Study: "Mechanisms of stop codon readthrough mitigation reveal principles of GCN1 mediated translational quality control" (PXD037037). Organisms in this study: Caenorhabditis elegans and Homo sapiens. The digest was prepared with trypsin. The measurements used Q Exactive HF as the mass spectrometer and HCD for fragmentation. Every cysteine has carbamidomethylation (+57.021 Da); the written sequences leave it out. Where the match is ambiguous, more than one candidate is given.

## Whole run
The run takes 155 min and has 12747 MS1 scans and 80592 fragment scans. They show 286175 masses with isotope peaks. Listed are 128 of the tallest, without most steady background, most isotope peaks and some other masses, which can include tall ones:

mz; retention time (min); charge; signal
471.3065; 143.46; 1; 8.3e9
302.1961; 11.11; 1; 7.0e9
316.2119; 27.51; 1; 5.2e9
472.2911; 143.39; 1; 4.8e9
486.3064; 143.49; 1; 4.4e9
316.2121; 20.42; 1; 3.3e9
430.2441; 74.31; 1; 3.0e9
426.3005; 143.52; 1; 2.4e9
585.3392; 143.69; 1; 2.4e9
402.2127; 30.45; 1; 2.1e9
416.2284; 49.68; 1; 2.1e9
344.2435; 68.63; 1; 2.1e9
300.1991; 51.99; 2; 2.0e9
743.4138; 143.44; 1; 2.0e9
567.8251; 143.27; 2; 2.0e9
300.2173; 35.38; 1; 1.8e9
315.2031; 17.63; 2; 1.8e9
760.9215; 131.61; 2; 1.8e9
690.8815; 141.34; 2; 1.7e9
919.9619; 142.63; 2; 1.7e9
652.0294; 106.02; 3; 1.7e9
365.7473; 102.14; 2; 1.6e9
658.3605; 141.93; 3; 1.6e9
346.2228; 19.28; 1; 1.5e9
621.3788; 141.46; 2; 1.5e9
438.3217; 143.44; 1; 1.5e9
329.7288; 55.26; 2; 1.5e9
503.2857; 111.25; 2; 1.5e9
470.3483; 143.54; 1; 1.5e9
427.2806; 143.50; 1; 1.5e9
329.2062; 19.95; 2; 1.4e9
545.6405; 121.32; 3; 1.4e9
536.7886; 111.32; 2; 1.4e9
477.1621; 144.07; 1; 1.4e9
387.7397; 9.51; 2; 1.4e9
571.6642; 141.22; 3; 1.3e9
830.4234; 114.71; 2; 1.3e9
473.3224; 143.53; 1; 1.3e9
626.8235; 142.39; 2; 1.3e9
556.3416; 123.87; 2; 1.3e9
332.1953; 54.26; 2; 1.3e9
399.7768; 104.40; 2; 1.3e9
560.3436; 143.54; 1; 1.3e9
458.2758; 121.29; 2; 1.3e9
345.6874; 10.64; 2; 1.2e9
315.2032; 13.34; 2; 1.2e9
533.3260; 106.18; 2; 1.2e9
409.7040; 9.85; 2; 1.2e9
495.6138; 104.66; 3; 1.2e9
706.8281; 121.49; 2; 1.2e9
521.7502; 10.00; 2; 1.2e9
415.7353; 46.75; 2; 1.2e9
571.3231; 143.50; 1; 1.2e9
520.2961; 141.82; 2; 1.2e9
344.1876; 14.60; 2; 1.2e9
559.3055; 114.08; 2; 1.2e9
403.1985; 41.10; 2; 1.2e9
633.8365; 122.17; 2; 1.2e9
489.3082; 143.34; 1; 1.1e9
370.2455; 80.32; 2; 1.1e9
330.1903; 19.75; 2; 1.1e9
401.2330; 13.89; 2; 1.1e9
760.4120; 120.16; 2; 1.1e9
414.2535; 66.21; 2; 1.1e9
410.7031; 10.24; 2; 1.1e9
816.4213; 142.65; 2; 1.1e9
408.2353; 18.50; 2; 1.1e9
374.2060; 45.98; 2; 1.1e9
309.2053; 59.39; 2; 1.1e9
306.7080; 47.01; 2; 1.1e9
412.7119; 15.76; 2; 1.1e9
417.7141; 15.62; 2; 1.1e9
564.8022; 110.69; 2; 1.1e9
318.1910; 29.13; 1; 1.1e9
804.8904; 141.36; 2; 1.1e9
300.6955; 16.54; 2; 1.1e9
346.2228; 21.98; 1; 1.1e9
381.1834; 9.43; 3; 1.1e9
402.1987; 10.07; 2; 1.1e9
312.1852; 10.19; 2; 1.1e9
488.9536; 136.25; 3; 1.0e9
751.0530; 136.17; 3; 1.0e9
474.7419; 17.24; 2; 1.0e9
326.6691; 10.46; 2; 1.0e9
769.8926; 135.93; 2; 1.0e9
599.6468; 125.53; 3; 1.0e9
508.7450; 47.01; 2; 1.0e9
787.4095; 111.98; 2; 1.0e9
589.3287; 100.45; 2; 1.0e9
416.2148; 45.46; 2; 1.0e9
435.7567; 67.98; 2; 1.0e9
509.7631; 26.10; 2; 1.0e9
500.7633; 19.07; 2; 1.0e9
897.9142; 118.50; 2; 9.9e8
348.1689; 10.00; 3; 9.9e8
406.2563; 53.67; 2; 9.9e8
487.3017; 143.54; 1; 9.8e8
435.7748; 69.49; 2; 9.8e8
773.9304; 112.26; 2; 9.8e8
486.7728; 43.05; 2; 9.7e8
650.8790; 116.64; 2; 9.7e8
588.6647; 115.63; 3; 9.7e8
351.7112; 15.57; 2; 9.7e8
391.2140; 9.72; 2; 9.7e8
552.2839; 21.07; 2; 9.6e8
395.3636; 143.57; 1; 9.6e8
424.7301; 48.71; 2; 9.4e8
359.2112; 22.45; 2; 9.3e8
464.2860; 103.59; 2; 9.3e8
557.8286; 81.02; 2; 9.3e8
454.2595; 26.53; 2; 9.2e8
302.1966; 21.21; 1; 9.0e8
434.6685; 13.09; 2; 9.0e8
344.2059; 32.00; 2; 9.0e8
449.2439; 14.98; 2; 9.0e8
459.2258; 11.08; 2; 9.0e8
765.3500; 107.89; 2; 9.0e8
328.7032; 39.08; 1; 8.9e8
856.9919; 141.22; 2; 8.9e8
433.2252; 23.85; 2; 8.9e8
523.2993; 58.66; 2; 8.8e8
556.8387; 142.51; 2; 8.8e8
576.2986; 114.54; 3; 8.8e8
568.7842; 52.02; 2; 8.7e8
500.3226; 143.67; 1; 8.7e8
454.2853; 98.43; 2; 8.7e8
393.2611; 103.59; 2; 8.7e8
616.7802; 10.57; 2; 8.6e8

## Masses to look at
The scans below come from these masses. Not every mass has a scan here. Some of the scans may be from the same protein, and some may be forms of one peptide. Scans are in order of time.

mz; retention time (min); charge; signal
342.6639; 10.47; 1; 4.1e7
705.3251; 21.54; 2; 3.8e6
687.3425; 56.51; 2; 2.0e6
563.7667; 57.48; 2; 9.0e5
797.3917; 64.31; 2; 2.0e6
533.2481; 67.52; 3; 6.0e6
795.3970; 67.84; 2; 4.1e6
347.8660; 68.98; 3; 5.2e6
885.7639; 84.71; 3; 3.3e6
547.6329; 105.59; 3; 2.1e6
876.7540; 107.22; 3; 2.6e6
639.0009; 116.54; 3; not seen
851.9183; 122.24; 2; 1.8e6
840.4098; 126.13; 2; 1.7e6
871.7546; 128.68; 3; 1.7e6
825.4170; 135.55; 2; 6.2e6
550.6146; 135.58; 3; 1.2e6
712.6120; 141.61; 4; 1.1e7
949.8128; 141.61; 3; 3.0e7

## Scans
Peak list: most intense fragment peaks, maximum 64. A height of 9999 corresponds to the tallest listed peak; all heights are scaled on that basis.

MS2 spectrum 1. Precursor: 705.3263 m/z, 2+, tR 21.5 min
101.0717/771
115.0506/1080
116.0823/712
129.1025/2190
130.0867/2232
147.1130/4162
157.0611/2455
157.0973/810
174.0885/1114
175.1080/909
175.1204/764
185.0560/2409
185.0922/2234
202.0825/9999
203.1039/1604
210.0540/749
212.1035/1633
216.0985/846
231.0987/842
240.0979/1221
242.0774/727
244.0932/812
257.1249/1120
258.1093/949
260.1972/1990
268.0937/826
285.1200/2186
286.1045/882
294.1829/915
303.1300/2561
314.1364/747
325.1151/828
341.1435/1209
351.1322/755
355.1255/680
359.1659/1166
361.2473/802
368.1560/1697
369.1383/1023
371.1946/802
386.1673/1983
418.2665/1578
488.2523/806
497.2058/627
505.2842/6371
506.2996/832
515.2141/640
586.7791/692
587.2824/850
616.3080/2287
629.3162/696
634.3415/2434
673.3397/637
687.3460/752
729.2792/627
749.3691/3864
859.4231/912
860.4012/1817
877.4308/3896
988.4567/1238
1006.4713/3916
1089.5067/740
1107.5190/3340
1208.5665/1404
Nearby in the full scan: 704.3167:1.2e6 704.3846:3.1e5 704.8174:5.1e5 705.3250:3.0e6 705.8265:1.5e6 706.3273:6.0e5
Labelled peaks: 147.1130 is y1, 260.1972 is y2, 361.2473 is y3, 418.2665 is y4, 634.3415 is y6, 749.3691 is y7, 877.4308 is y8, 1006.4713 is y9, 1107.5190 is y10, 1208.5665 is y11, 202.0825 is b2, 303.1300 is b3, 129.1025 is y1-H2O, 130.0867 is y1-NH3, 859.4231 is y8-H2O, 860.4012 is y8-NH3, 988.4567 is y9-H2O, 1089.5067 is y10-H2O, 185.0560 is b2-NH3, 285.1200 is b3-H2O, 286.1045 is b3-NH3, 386.1673 is b4-H2O, 515.2141 is b5-H2O, 174.0885 is a2, 175.1080 is int. TT-CO, 185.0922 is int. TT-H2O, 203.1039 is int. TT, 216.0985 is int. NT, 231.0987 is int. TE, 240.0979 is int. EQ-H2O, 244.0932 is int. QD, 258.1093 is int. EQ, 101.0717 is imm. Q
Assignment: SNTTEQDESGTIK [0.99]

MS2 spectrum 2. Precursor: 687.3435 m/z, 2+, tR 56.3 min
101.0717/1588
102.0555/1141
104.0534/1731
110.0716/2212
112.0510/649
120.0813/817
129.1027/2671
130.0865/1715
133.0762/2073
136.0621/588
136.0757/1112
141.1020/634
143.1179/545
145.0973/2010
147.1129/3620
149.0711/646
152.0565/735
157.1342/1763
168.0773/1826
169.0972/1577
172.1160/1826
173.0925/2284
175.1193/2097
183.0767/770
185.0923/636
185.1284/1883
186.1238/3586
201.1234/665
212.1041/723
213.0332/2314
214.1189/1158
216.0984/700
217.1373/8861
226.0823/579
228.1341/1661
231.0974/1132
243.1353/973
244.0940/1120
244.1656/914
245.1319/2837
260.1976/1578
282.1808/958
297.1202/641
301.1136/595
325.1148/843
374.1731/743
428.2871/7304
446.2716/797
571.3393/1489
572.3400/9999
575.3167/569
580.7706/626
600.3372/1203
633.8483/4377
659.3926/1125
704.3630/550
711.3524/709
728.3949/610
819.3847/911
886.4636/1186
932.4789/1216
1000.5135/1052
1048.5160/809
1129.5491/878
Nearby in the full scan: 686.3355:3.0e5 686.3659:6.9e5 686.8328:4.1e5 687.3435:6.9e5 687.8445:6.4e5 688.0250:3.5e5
Labelled peaks: 147.1129 is y1, 260.1976 is y2, 428.2871 is y4, 600.3372 is y6, 728.3949 is y7, 886.4636 is y9, 1000.5135 is y10, 1129.5491 is y11, 245.1319 is b2, 374.1731 is b3, 129.1027 is y1-H2O, 130.0865 is y1-NH3, 217.1373 is a2, 282.1808 is int. PAL, 301.1136 is int. ENG, 101.0717 is imm. Q, 102.0555 is imm. E, 104.0534 is imm. M
Assignment: MLENGTQGDPALK [0.99]

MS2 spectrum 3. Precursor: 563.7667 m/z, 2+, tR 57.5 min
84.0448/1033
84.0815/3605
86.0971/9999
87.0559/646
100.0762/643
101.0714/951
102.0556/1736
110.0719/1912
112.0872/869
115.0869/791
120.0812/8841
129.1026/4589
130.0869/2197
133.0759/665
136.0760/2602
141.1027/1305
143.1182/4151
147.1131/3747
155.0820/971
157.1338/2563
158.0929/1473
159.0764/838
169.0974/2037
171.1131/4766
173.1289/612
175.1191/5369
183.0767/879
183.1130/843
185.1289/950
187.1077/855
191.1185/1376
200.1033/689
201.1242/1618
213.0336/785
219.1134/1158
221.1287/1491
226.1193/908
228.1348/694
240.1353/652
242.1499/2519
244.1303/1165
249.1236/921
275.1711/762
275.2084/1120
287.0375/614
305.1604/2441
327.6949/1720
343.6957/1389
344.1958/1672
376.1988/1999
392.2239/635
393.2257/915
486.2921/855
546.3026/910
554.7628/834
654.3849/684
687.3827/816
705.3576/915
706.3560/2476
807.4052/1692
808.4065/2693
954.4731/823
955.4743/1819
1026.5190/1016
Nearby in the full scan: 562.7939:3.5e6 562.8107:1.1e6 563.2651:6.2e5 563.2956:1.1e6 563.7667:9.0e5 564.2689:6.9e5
Labelled peaks: 175.1191 is y1, 200.1033 is b2, 158.0929 is y1-NH3, 183.0767 is b2-NH3, 101.0714 is a1, 554.7628 is precursor-H2O(2+), 84.0448 is imm. E-H2O, 86.0971 is imm. L/I, 102.0556 is imm. E, 112.0872 is imm. R-NH3, 136.0760 is imm. Y
Assignment: QAEYEMISR [0.40]; else TVM[+15.9949]EASCGKK [0.10]
More than one peptide fits the precursor and some of the fragments.

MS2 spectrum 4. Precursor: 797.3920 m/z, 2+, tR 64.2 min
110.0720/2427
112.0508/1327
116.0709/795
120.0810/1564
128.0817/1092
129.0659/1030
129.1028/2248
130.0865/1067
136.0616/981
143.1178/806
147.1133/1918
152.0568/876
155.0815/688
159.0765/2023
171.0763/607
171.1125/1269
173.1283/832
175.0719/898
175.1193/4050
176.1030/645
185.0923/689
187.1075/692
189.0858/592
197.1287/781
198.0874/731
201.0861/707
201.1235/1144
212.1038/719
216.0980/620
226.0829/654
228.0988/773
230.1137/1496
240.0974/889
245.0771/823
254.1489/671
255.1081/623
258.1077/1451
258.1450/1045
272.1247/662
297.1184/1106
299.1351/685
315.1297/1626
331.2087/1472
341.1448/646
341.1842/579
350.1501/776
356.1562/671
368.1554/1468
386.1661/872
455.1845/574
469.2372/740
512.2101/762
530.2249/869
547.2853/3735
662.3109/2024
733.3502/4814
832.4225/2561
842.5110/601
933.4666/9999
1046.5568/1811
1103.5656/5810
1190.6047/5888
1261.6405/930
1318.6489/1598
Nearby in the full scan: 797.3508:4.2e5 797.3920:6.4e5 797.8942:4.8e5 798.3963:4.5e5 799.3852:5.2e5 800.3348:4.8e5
Labelled peaks: 175.1193 is y1, 331.2087 is y3, 547.2853 is y5, 662.3109 is y6, 733.3502 is y7, 832.4225 is y8, 933.4666 is y9, 1046.5568 is y10, 1103.5656 is y11, 1190.6047 is y12, 1261.6405 is y13, 175.0719 is b2, 258.1077 is b3-H2O, 315.1297 is b4-H2O, 386.1661 is b5-H2O, 530.2249 is b7-H2O, 129.0659 is int. GA, 143.1178 is int. GI-CO, 159.0765 is int. TG, 171.0763 is int. ST-H2O, 171.1125 is int. GI, 173.1283 is int. TV-CO, 189.0858 is int. ST, 198.0874 is int. GAS-H2O, 201.1235 is int. TV, 212.1038 is int. TGA-H2O, 216.0980 is int. GAS, 230.1137 is int. TGA, 258.1450 is int. SGI
Assignment: SSTGASGITVADSEGVR [0.99]

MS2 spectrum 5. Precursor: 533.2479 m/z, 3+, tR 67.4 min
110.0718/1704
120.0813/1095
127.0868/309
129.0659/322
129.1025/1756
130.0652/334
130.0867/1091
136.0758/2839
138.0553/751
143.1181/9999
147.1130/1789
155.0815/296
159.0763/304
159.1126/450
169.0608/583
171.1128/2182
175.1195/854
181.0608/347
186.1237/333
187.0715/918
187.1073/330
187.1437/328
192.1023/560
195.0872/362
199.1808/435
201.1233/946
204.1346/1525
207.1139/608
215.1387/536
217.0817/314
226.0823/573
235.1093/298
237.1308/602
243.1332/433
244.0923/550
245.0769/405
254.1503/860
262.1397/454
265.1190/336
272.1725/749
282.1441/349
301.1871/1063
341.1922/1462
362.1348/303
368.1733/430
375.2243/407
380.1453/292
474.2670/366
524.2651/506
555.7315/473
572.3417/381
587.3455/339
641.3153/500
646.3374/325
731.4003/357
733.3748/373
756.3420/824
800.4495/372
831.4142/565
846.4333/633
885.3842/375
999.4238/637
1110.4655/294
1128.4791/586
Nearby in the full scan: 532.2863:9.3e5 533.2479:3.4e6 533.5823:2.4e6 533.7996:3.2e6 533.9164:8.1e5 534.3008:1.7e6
Labelled peaks: 147.1130 is y1, 204.1346 is y2, 341.1922 is y3, 641.3153 is y5, 756.3420 is y6, 885.3842 is y7, 999.4238 is y8, 1128.4791 is y9, 171.1128 is b2, 129.1025 is y1-H2O, 130.0867 is y1-NH3, 186.1237 is y2-H2O, 187.1073 is y2-NH3, 1110.4655 is y9-H2O, 555.7315 is y9-H2O(2+), 282.1441 is b3-H2O, 143.1181 is a2, 159.0763 is int. EG-CO, 169.0608 is int. EG-H2O, 187.0715 is int. EG, 195.0872 is int. HG, 215.1387 is int. IE-CO, 217.0817 is int. ED-CO, 226.0823 is int. EN-H2O, 243.1332 is int. IE, 244.0923 is int. EN, 245.0769 is int. ED, 110.0718 is imm. H
Assignment: GIEGIENEDNWHGK [0.99]

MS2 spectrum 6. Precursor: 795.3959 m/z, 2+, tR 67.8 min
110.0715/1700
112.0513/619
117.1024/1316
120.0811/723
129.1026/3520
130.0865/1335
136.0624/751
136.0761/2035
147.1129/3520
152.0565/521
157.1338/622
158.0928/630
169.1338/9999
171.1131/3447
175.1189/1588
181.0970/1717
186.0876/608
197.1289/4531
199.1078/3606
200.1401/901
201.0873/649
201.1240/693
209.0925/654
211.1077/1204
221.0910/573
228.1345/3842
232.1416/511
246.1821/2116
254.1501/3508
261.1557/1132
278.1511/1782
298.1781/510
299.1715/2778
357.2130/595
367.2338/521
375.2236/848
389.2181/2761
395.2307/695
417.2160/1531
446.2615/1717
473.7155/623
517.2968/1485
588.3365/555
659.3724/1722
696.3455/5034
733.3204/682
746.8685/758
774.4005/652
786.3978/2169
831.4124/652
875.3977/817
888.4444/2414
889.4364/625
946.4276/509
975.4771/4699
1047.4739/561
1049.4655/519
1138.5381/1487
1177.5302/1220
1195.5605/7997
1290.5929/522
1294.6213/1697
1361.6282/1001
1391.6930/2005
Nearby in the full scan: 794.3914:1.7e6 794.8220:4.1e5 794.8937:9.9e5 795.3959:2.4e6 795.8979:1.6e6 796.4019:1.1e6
Labelled peaks: 147.1129 is y1, 246.1821 is y2, 375.2236 is y3, 446.2615 is y4, 517.2968 is y5, 588.3365 is y6, 659.3724 is y7, 774.4005 is y8, 888.4444 is y10, 975.4771 is y11, 1138.5381 is y12, 1195.5605 is y13, 1294.6213 is y14, 1391.6930 is y15, 696.3455 is y15(2+), 746.8685 is y16(2+), 199.1078 is b2, 395.2307 is b4, 129.1026 is y1-H2O, 130.0865 is y1-NH3, 357.2130 is y3-H2O, 181.0970 is b2-H2O, 278.1511 is b3-H2O, 171.1131 is a2, 367.2338 is a4, 169.1338 is int. PV-CO, 197.1289 is int. PV, 201.0873 is int. AE, 221.0910 is int. GY, 254.1501 is int. PVG, 298.1781 is int. TPV, 417.2160 is int. PVGY, 136.0761 is imm. Y
Assignment: PTPVGYSGGDAAAAEVK [0.99]

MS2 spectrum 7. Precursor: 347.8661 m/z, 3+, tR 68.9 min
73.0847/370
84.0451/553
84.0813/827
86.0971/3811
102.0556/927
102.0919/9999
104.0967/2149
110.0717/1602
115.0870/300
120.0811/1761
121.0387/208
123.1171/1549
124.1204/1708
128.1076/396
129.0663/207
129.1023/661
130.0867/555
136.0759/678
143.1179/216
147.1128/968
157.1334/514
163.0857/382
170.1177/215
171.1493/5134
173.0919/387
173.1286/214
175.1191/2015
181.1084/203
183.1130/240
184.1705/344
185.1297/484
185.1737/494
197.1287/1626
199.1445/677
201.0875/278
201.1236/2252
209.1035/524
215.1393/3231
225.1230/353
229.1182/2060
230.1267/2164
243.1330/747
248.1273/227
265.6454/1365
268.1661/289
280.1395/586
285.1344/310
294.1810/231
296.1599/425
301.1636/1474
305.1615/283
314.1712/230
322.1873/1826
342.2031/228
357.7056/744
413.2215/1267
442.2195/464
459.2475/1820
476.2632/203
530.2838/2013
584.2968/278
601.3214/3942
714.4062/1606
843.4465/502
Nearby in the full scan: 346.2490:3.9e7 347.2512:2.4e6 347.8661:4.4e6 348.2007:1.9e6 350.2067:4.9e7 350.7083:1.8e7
Labelled peaks: 175.1191 is y1, 322.1873 is y2, 459.2475 is y3, 230.1267 is y3(2+), 530.2838 is y4, 265.6454 is y4(2+), 601.3214 is y5, 301.1636 is y5(2+), 714.4062 is y6, 357.7056 is y6(2+), 843.4465 is y7, 199.1445 is b2, 305.1615 is y2-NH3, 442.2195 is y3-NH3, 584.2968 is y5-NH3, 413.2215 is y7-H2O(2+), 171.1493 is a2, 157.1334 is int. LA-CO, 181.1084 is int. AH-CO, 185.1297 is int. LA, 201.1236 is int. VE-CO, 209.1035 is int. AH, 215.1393 is int. EL-CO, 225.1230 is int. EL-H2O, 229.1182 is int. VE, 243.1330 is int. EL, 280.1395 is int. AAH, 285.1344 is int. HF, 296.1599 is int. ELA-H2O, 314.1712 is int. ELA, 342.2031 is int. VEL, 84.0451 is imm. E-H2O, 86.0971 is imm. L/I, 102.0556 is imm. E, 110.0717 is imm. H, 120.0811 is imm. F
Assignment: VVELAAHFR [0.99]

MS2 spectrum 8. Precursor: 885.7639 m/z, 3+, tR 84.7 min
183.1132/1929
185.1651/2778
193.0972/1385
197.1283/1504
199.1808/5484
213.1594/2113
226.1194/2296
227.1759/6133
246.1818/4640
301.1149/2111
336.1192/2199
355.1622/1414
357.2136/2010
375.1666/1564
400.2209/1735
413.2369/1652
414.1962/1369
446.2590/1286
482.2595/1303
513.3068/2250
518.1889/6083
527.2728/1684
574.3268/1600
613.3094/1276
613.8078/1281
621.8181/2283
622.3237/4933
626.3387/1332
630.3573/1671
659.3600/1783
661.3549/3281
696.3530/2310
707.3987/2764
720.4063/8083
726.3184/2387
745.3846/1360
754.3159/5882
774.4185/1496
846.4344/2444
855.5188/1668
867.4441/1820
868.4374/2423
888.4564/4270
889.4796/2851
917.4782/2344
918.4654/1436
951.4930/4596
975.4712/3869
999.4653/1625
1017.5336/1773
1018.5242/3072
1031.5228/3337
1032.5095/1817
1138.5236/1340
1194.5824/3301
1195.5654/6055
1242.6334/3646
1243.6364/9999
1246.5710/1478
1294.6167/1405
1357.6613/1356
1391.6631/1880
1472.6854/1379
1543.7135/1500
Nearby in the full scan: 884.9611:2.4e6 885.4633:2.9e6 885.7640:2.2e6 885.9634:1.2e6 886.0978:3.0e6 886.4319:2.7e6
Against scan 6, this peptide measures about 1065.49 Da heavier. The peaks in common include scan 6's y7, y10, y11, y12, y13, y14, y15 and y15(2+).
Labelled peaks: 246.1818 is y2, 446.2590 is y4, 659.3600 is y7, 888.4564 is y10, 975.4712 is y11, 1138.5236 is y12, 1195.5654 is y13, 1294.6167 is y14, 1391.6631 is y15, 696.3530 is y15(2+), 951.4930 is y20(2+), 518.1889 is b5, 754.3159 is b7, 357.2136 is y3-H2O, 1246.5710 is b12-H2O, 726.3184 is a7, 301.1149 is int. GGDA, 336.1192 is int. GYD
Assignment: [-17.0265]-QAGYDVHPSKPTPVGYSGGDAAAAEVK [0.90]

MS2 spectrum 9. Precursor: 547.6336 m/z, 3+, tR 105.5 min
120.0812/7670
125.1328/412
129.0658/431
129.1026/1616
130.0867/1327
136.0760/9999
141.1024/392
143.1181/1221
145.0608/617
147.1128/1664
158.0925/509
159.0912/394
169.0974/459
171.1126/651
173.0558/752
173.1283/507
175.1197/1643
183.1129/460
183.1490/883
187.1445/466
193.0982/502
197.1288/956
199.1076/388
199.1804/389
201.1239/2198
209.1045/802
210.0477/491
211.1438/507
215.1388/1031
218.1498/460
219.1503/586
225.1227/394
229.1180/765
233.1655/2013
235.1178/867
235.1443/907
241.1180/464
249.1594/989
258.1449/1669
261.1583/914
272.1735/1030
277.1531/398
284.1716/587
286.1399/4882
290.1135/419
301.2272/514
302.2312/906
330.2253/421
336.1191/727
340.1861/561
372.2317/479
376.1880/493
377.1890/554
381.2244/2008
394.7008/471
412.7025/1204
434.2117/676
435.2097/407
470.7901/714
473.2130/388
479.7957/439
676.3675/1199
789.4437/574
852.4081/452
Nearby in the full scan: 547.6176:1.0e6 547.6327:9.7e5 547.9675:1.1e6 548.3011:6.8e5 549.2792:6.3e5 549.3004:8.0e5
Labelled peaks: 147.1128 is y1, 284.1716 is y2, 381.2244 is y3, 479.7957 is y8(2+), 173.0558 is b2, 336.1191 is b3, 129.1026 is y1-H2O, 130.0867 is y1-NH3, 470.7901 is y8-H2O(2+), 145.0608 is a2, 473.2130 is int. YAHT, 136.0760 is imm. Y
Assignment: DGYLYAHTILLPHK [0.90]

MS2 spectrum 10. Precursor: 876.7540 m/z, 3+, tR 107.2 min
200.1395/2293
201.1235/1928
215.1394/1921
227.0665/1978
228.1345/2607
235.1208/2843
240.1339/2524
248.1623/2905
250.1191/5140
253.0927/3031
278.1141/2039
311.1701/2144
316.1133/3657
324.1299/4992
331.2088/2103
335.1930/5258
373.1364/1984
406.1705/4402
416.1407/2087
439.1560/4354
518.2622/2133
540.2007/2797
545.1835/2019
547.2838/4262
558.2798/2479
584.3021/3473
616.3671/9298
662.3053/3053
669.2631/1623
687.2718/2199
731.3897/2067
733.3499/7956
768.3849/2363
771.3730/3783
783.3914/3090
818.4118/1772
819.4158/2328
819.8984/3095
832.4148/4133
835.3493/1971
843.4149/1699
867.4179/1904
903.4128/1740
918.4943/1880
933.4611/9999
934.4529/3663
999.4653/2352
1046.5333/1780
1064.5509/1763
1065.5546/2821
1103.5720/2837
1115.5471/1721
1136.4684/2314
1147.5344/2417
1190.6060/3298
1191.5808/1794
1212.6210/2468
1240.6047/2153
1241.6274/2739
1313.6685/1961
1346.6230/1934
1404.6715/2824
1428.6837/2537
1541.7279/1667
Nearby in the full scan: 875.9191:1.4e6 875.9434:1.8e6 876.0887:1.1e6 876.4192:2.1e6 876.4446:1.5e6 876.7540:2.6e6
Labelled peaks: 331.2088 is y3, 547.2838 is y5, 662.3053 is y6, 733.3499 is y7, 832.4148 is y8, 933.4611 is y9, 1046.5333 is y10, 1103.5720 is y11, 1190.6060 is y12, 584.3021 is b5, 903.4128 is b8, 215.1394 is a2
Assignment: LEQNVTAM[+15.9949]MSSTGASGITVADSEGVR at M+1 [0.80]; else LEQNVTAMM[+15.9949]SSTGASGITVADSEGVR at M+1 [0.10]
Positional isomers that this scan does not fully resolve.

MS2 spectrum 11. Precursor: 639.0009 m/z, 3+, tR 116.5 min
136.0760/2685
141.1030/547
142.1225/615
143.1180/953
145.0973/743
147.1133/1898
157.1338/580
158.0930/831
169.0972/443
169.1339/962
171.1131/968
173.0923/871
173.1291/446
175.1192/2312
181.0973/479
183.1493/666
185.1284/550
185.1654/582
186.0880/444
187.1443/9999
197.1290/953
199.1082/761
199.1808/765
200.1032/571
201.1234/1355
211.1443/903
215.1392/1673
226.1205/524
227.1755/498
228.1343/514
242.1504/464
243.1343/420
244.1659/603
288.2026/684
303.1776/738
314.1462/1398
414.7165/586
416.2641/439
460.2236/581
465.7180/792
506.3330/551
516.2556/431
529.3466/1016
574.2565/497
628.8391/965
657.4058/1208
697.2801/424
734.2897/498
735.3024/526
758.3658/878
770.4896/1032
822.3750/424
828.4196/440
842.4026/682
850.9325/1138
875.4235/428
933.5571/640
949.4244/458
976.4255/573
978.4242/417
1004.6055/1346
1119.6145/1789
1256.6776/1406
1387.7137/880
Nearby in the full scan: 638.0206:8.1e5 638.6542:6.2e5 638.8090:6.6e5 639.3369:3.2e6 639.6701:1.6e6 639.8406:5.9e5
Labelled peaks: 175.1192 is y1, 288.2026 is y2, 416.2641 is y3, 529.3466 is y4, 657.4058 is y5, 770.4896 is y6, 933.5571 is y7, 1119.6145 is y9, 1256.6776 is y10, 628.8391 is y10(2+), 1387.7137 is y11, 850.9325 is y14(2+), 215.1392 is b2, 158.0930 is y1-NH3, 197.1290 is b2-H2O, 187.1443 is a2, 186.0880 is int. NA, 200.1032 is int. AQ, 228.1343 is int. IN, 242.1504 is int. LQ, 314.1462 is int. NAQ, 136.0760 is imm. Y
Assignment: TINAQMHDAYLQLQLR [0.99]

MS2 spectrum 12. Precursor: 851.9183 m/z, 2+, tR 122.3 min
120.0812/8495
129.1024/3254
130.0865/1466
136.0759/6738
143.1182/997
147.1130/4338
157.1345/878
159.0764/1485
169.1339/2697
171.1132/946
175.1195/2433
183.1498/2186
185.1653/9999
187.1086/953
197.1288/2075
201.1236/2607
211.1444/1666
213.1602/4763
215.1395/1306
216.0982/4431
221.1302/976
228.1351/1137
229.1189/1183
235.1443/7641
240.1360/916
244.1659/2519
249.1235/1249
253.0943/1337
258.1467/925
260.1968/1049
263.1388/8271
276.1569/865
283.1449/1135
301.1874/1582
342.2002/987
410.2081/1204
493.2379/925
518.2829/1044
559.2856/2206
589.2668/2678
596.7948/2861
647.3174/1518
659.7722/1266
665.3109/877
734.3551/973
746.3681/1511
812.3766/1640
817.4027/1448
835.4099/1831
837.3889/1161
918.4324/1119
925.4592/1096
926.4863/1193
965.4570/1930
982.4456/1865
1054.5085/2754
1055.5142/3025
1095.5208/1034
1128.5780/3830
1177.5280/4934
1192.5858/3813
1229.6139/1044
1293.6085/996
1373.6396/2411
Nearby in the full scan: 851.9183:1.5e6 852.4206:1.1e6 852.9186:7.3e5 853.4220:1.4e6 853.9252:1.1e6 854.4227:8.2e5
Labelled peaks: 147.1130 is y1, 276.1569 is y2, 518.2829 is y4, 647.3174 is y5, 734.3551 is y6, 835.4099 is y7, 982.4456 is y8, 1095.5208 is y9, 1192.5858 is y10, 596.7948 is y10(2+), 1293.6085 is y11, 263.1388 is b2, 410.2081 is b3, 129.1024 is y1-H2O, 130.0865 is y1-NH3, 258.1467 is y2-H2O, 817.4027 is y7-H2O, 1128.5780 is y10-CH4SO, 493.2379 is b4-H2O, 235.1443 is a2, 120.0812 is imm. F, 136.0759 is imm. Y
Assignment: VYFTPLM[+15.9949]TSEELEK [0.99]

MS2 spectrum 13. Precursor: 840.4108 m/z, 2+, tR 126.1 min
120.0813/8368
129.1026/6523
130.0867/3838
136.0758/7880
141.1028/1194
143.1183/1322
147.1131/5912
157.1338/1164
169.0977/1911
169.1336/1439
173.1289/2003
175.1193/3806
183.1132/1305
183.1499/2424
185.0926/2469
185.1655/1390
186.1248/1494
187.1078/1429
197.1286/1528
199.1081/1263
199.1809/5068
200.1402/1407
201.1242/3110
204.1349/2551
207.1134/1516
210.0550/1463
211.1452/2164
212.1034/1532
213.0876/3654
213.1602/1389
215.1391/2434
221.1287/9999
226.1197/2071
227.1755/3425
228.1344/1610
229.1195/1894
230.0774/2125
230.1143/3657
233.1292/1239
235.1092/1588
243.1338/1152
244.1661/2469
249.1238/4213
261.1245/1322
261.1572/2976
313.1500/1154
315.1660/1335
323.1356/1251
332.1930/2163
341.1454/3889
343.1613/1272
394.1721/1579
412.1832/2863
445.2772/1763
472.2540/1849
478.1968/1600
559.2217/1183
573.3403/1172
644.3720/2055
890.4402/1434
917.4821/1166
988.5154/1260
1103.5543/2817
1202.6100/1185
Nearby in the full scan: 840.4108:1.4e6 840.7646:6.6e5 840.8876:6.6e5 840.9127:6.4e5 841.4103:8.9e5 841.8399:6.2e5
Labelled peaks: 147.1131 is y1, 261.1572 is y2, 332.1930 is y3, 445.2772 is y4, 573.3403 is y5, 644.3720 is y6, 917.4821 is y8, 988.5154 is y9, 1103.5543 is y10, 1202.6100 is y11, 249.1238 is b2, 478.1968 is b4, 129.1026 is y1-H2O, 130.0867 is y1-NH3, 315.1660 is y3-NH3, 221.1287 is a2, 120.0813 is imm. F
Assignment: TFNDVDACIAQLANK [0.99]

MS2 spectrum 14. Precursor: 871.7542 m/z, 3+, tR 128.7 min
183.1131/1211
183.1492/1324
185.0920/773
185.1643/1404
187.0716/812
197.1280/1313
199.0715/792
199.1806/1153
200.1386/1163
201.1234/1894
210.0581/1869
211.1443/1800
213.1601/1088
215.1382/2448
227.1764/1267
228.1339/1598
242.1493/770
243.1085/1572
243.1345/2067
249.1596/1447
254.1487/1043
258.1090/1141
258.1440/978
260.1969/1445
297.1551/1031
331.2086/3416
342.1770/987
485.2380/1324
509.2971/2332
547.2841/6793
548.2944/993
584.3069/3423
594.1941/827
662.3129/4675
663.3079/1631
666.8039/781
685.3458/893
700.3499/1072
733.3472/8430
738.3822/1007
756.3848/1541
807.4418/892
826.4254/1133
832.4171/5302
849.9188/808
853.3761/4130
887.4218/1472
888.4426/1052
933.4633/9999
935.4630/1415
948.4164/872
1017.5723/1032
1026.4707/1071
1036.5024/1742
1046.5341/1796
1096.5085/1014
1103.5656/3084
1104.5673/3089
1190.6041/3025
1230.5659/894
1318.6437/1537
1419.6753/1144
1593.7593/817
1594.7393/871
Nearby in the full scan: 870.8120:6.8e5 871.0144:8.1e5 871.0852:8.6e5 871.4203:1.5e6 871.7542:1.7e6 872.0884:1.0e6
Labelled peaks: 331.2086 is y3, 547.2841 is y5, 662.3129 is y6, 733.3472 is y7, 832.4171 is y8, 933.4633 is y9, 1046.5341 is y10, 1103.5656 is y11, 1190.6041 is y12, 1318.6437 is y14, 1593.7593 is y17, 243.1345 is b2, 485.2380 is b4, 584.3069 is b5, 685.3458 is b6, 756.3848 is b7, 887.4218 is b8, 738.3822 is b7-H2O, 215.1382 is a2, 183.1131 is int. VT-H2O, 187.0716 is int. AD, 201.1234 is int. VT, 243.1085 is int. QN, 258.1090 is int. EQ, 258.1440 is int. SGI, 342.1770 is int. QNV, 1104.5673 is y11 13C
Assignment: LEQNVTAMMSSTGASGITVADSEGVR at M+2 [0.99]

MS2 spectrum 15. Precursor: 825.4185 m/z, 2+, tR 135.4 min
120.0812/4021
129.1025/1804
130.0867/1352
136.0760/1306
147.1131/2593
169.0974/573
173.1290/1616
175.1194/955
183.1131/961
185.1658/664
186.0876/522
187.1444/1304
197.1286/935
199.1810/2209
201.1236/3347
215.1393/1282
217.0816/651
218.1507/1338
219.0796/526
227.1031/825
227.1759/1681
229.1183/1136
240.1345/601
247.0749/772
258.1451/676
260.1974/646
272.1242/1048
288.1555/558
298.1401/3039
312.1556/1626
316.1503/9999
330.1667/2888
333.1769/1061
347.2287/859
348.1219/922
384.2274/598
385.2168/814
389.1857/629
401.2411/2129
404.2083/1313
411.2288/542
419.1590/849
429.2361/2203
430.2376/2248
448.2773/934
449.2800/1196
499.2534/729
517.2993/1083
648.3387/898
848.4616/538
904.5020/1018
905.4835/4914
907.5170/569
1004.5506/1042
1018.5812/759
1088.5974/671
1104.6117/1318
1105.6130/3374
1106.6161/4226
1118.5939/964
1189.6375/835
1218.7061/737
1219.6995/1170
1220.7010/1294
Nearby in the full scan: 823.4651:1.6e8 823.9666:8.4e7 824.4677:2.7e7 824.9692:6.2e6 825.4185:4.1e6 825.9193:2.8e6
Labelled peaks: 147.1131 is y1, 218.1507 is y2, 333.1769 is y3, 404.2083 is y4, 517.2993 is y5, 648.3387 is y6, 848.4616 is y8, 905.4835 is y9, 1004.5506 is y10, 1118.5939 is y11, 1189.6375 is y12, 215.1393 is b2, 330.1667 is b3, 129.1025 is y1-H2O, 130.0867 is y1-NH3, 201.1236 is y2-NH3, 316.1503 is y3-NH3, 197.1286 is b2-H2O, 312.1556 is b3-H2O, 187.1444 is a2, 186.0876 is int. AN, 217.0816 is int. TD, 219.0796 is int. DM-CO, 240.1345 is int. GSL-H2O, 247.0749 is int. DM, 258.1451 is int. GSL, 348.1219 is int. TDM, 389.1857 is int. GSLM, 419.1590 is int. TDMA
Assignment: ITDMANVGSLMIADAK [0.99]

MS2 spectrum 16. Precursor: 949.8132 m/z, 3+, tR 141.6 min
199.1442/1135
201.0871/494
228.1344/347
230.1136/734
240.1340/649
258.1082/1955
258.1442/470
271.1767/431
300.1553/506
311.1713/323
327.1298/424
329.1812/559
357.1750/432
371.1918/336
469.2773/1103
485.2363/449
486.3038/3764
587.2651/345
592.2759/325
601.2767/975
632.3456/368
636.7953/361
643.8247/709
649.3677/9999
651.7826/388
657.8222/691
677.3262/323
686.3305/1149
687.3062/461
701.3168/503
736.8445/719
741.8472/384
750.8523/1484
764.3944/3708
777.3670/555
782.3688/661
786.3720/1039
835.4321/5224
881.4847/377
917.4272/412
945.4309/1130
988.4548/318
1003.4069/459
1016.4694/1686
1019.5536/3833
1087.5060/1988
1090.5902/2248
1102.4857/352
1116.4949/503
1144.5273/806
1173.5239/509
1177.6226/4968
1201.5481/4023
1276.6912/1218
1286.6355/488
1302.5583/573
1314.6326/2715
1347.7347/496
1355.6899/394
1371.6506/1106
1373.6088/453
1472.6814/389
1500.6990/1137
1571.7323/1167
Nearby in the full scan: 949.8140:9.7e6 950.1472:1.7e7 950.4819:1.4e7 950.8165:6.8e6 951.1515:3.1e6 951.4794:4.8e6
Labelled peaks: 486.3038 is y4, 649.3677 is y5, 764.3944 is y6, 835.4321 is y7, 1019.5536 is y9, 1090.5902 is y10, 1177.6226 is y11, 1276.6912 is y12, 1347.7347 is y13, 199.1442 is b2, 782.3688 is b7, 945.4309 is b8, 1016.4694 is b9, 1087.5060 is b10, 1144.5273 is b11, 1201.5481 is b12, 601.2767 is b12(2+), 1314.6326 is b13, 657.8222 is b13(2+), 1371.6506 is b14, 686.3305 is b14(2+), 1500.6990 is b15, 750.8523 is b15(2+), 1571.7323 is b16, 786.3720 is b16(2+), 271.1767 is y2-NH3, 469.2773 is y4-NH3, 632.3456 is y5-NH3, 592.2759 is b12-H2O(2+), 677.3262 is b14-H2O(2+), 741.8472 is b15-H2O(2+), 777.3670 is b16-H2O(2+), 1286.6355 is a13, 201.0871 is int. EA, 228.1344 is int. GGI, 230.1136 is int. SAA, 240.1340 is int. AVS-H2O, 258.1082 is int. GEA, 258.1442 is int. AVS, 300.1553 is int. IGE, 329.1812 is int. AVSA, 357.1750 is int. GIGE, 371.1918 is int. IGEA
Assignment: VVTTEDHYAAGGIGEAVSAALADYPTIR [0.99]

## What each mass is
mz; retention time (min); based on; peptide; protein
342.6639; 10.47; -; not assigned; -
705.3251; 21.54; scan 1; SNTTEQDESGTIK; Lipid scramblase CLPTM1L (Q95QB1)
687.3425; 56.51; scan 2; MLENGTQGDPALK; ncx-2
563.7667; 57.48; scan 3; QAEYEMISR (only a guess); ncx-2, if the peptide is right
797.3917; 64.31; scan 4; SSTGASGITVADSEGVR; lmtr-5
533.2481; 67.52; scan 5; GIEGIENEDNWHGK; tkt-1
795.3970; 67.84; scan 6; PTPVGYSGGDAAAAEVK; col-71
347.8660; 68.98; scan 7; VVELAAHFR; Lipid scramblase CLPTM1L (Q95QB1)
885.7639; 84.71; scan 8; [-17.0265]-QAGYDVHPSKPTPVGYSGGDAAAAEVK; col-71
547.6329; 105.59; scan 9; DGYLYAHTILLPHK; Lipid scramblase CLPTM1L (Q95QB1)
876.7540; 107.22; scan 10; LEQNVTAM[+15.9949]MSSTGASGITVADSEGVR at M+1 (site uncertain); lmtr-5
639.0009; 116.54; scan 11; TINAQMHDAYLQLQLR; rpoa-1
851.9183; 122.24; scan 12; VYFTPLM[+15.9949]TSEELEK; npa-1
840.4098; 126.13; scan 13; TFNDVDACIAQLANK; rpoa-1
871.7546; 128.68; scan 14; LEQNVTAMMSSTGASGITVADSEGVR at M+2; lmtr-5
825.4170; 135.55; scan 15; ITDMANVGSLMIADAK; lmtr-5
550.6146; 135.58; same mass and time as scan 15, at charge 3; ITDMANVGSLMIADAK; lmtr-5
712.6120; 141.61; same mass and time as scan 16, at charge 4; VVTTEDHYAAGGIGEAVSAALADYPTIR; tkt-1
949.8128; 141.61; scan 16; VVTTEDHYAAGGIGEAVSAALADYPTIR; tkt-1

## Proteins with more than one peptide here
- Scans 1, 7 and 9: 3 peptides of Lipid scramblase CLPTM1L (CELE_T13H5.8, Q95QB1). These scans cover residues 102-115, 168-176 and 547-559 of its 566 residues.
- Scans 4, 10, 14 and 15: 3 peptides of Late endosomal/lysosomal adaptor and MAPK and MTOR activator 5 (lmtr-5, O17268). These scans cover residues 5-30 and 37-52 of its 95 residues.
- Scans 5 and 16: 2 peptides of transketolase (tkt-1, O17759). These scans cover residues 246-259 and 554-581 of its 618 residues.
- Scans 6 and 8: 2 peptides of Cuticle collagen 71 (col-71, Q9N4U2). These scans cover residues 107-133 of its 371 residues.
- Scans 11 and 13: 2 peptides of DNA-directed RNA polymerase subunit (rpoa-1, G5ED21). These scans cover residues 164-178 and 421-436 of its 1737 residues.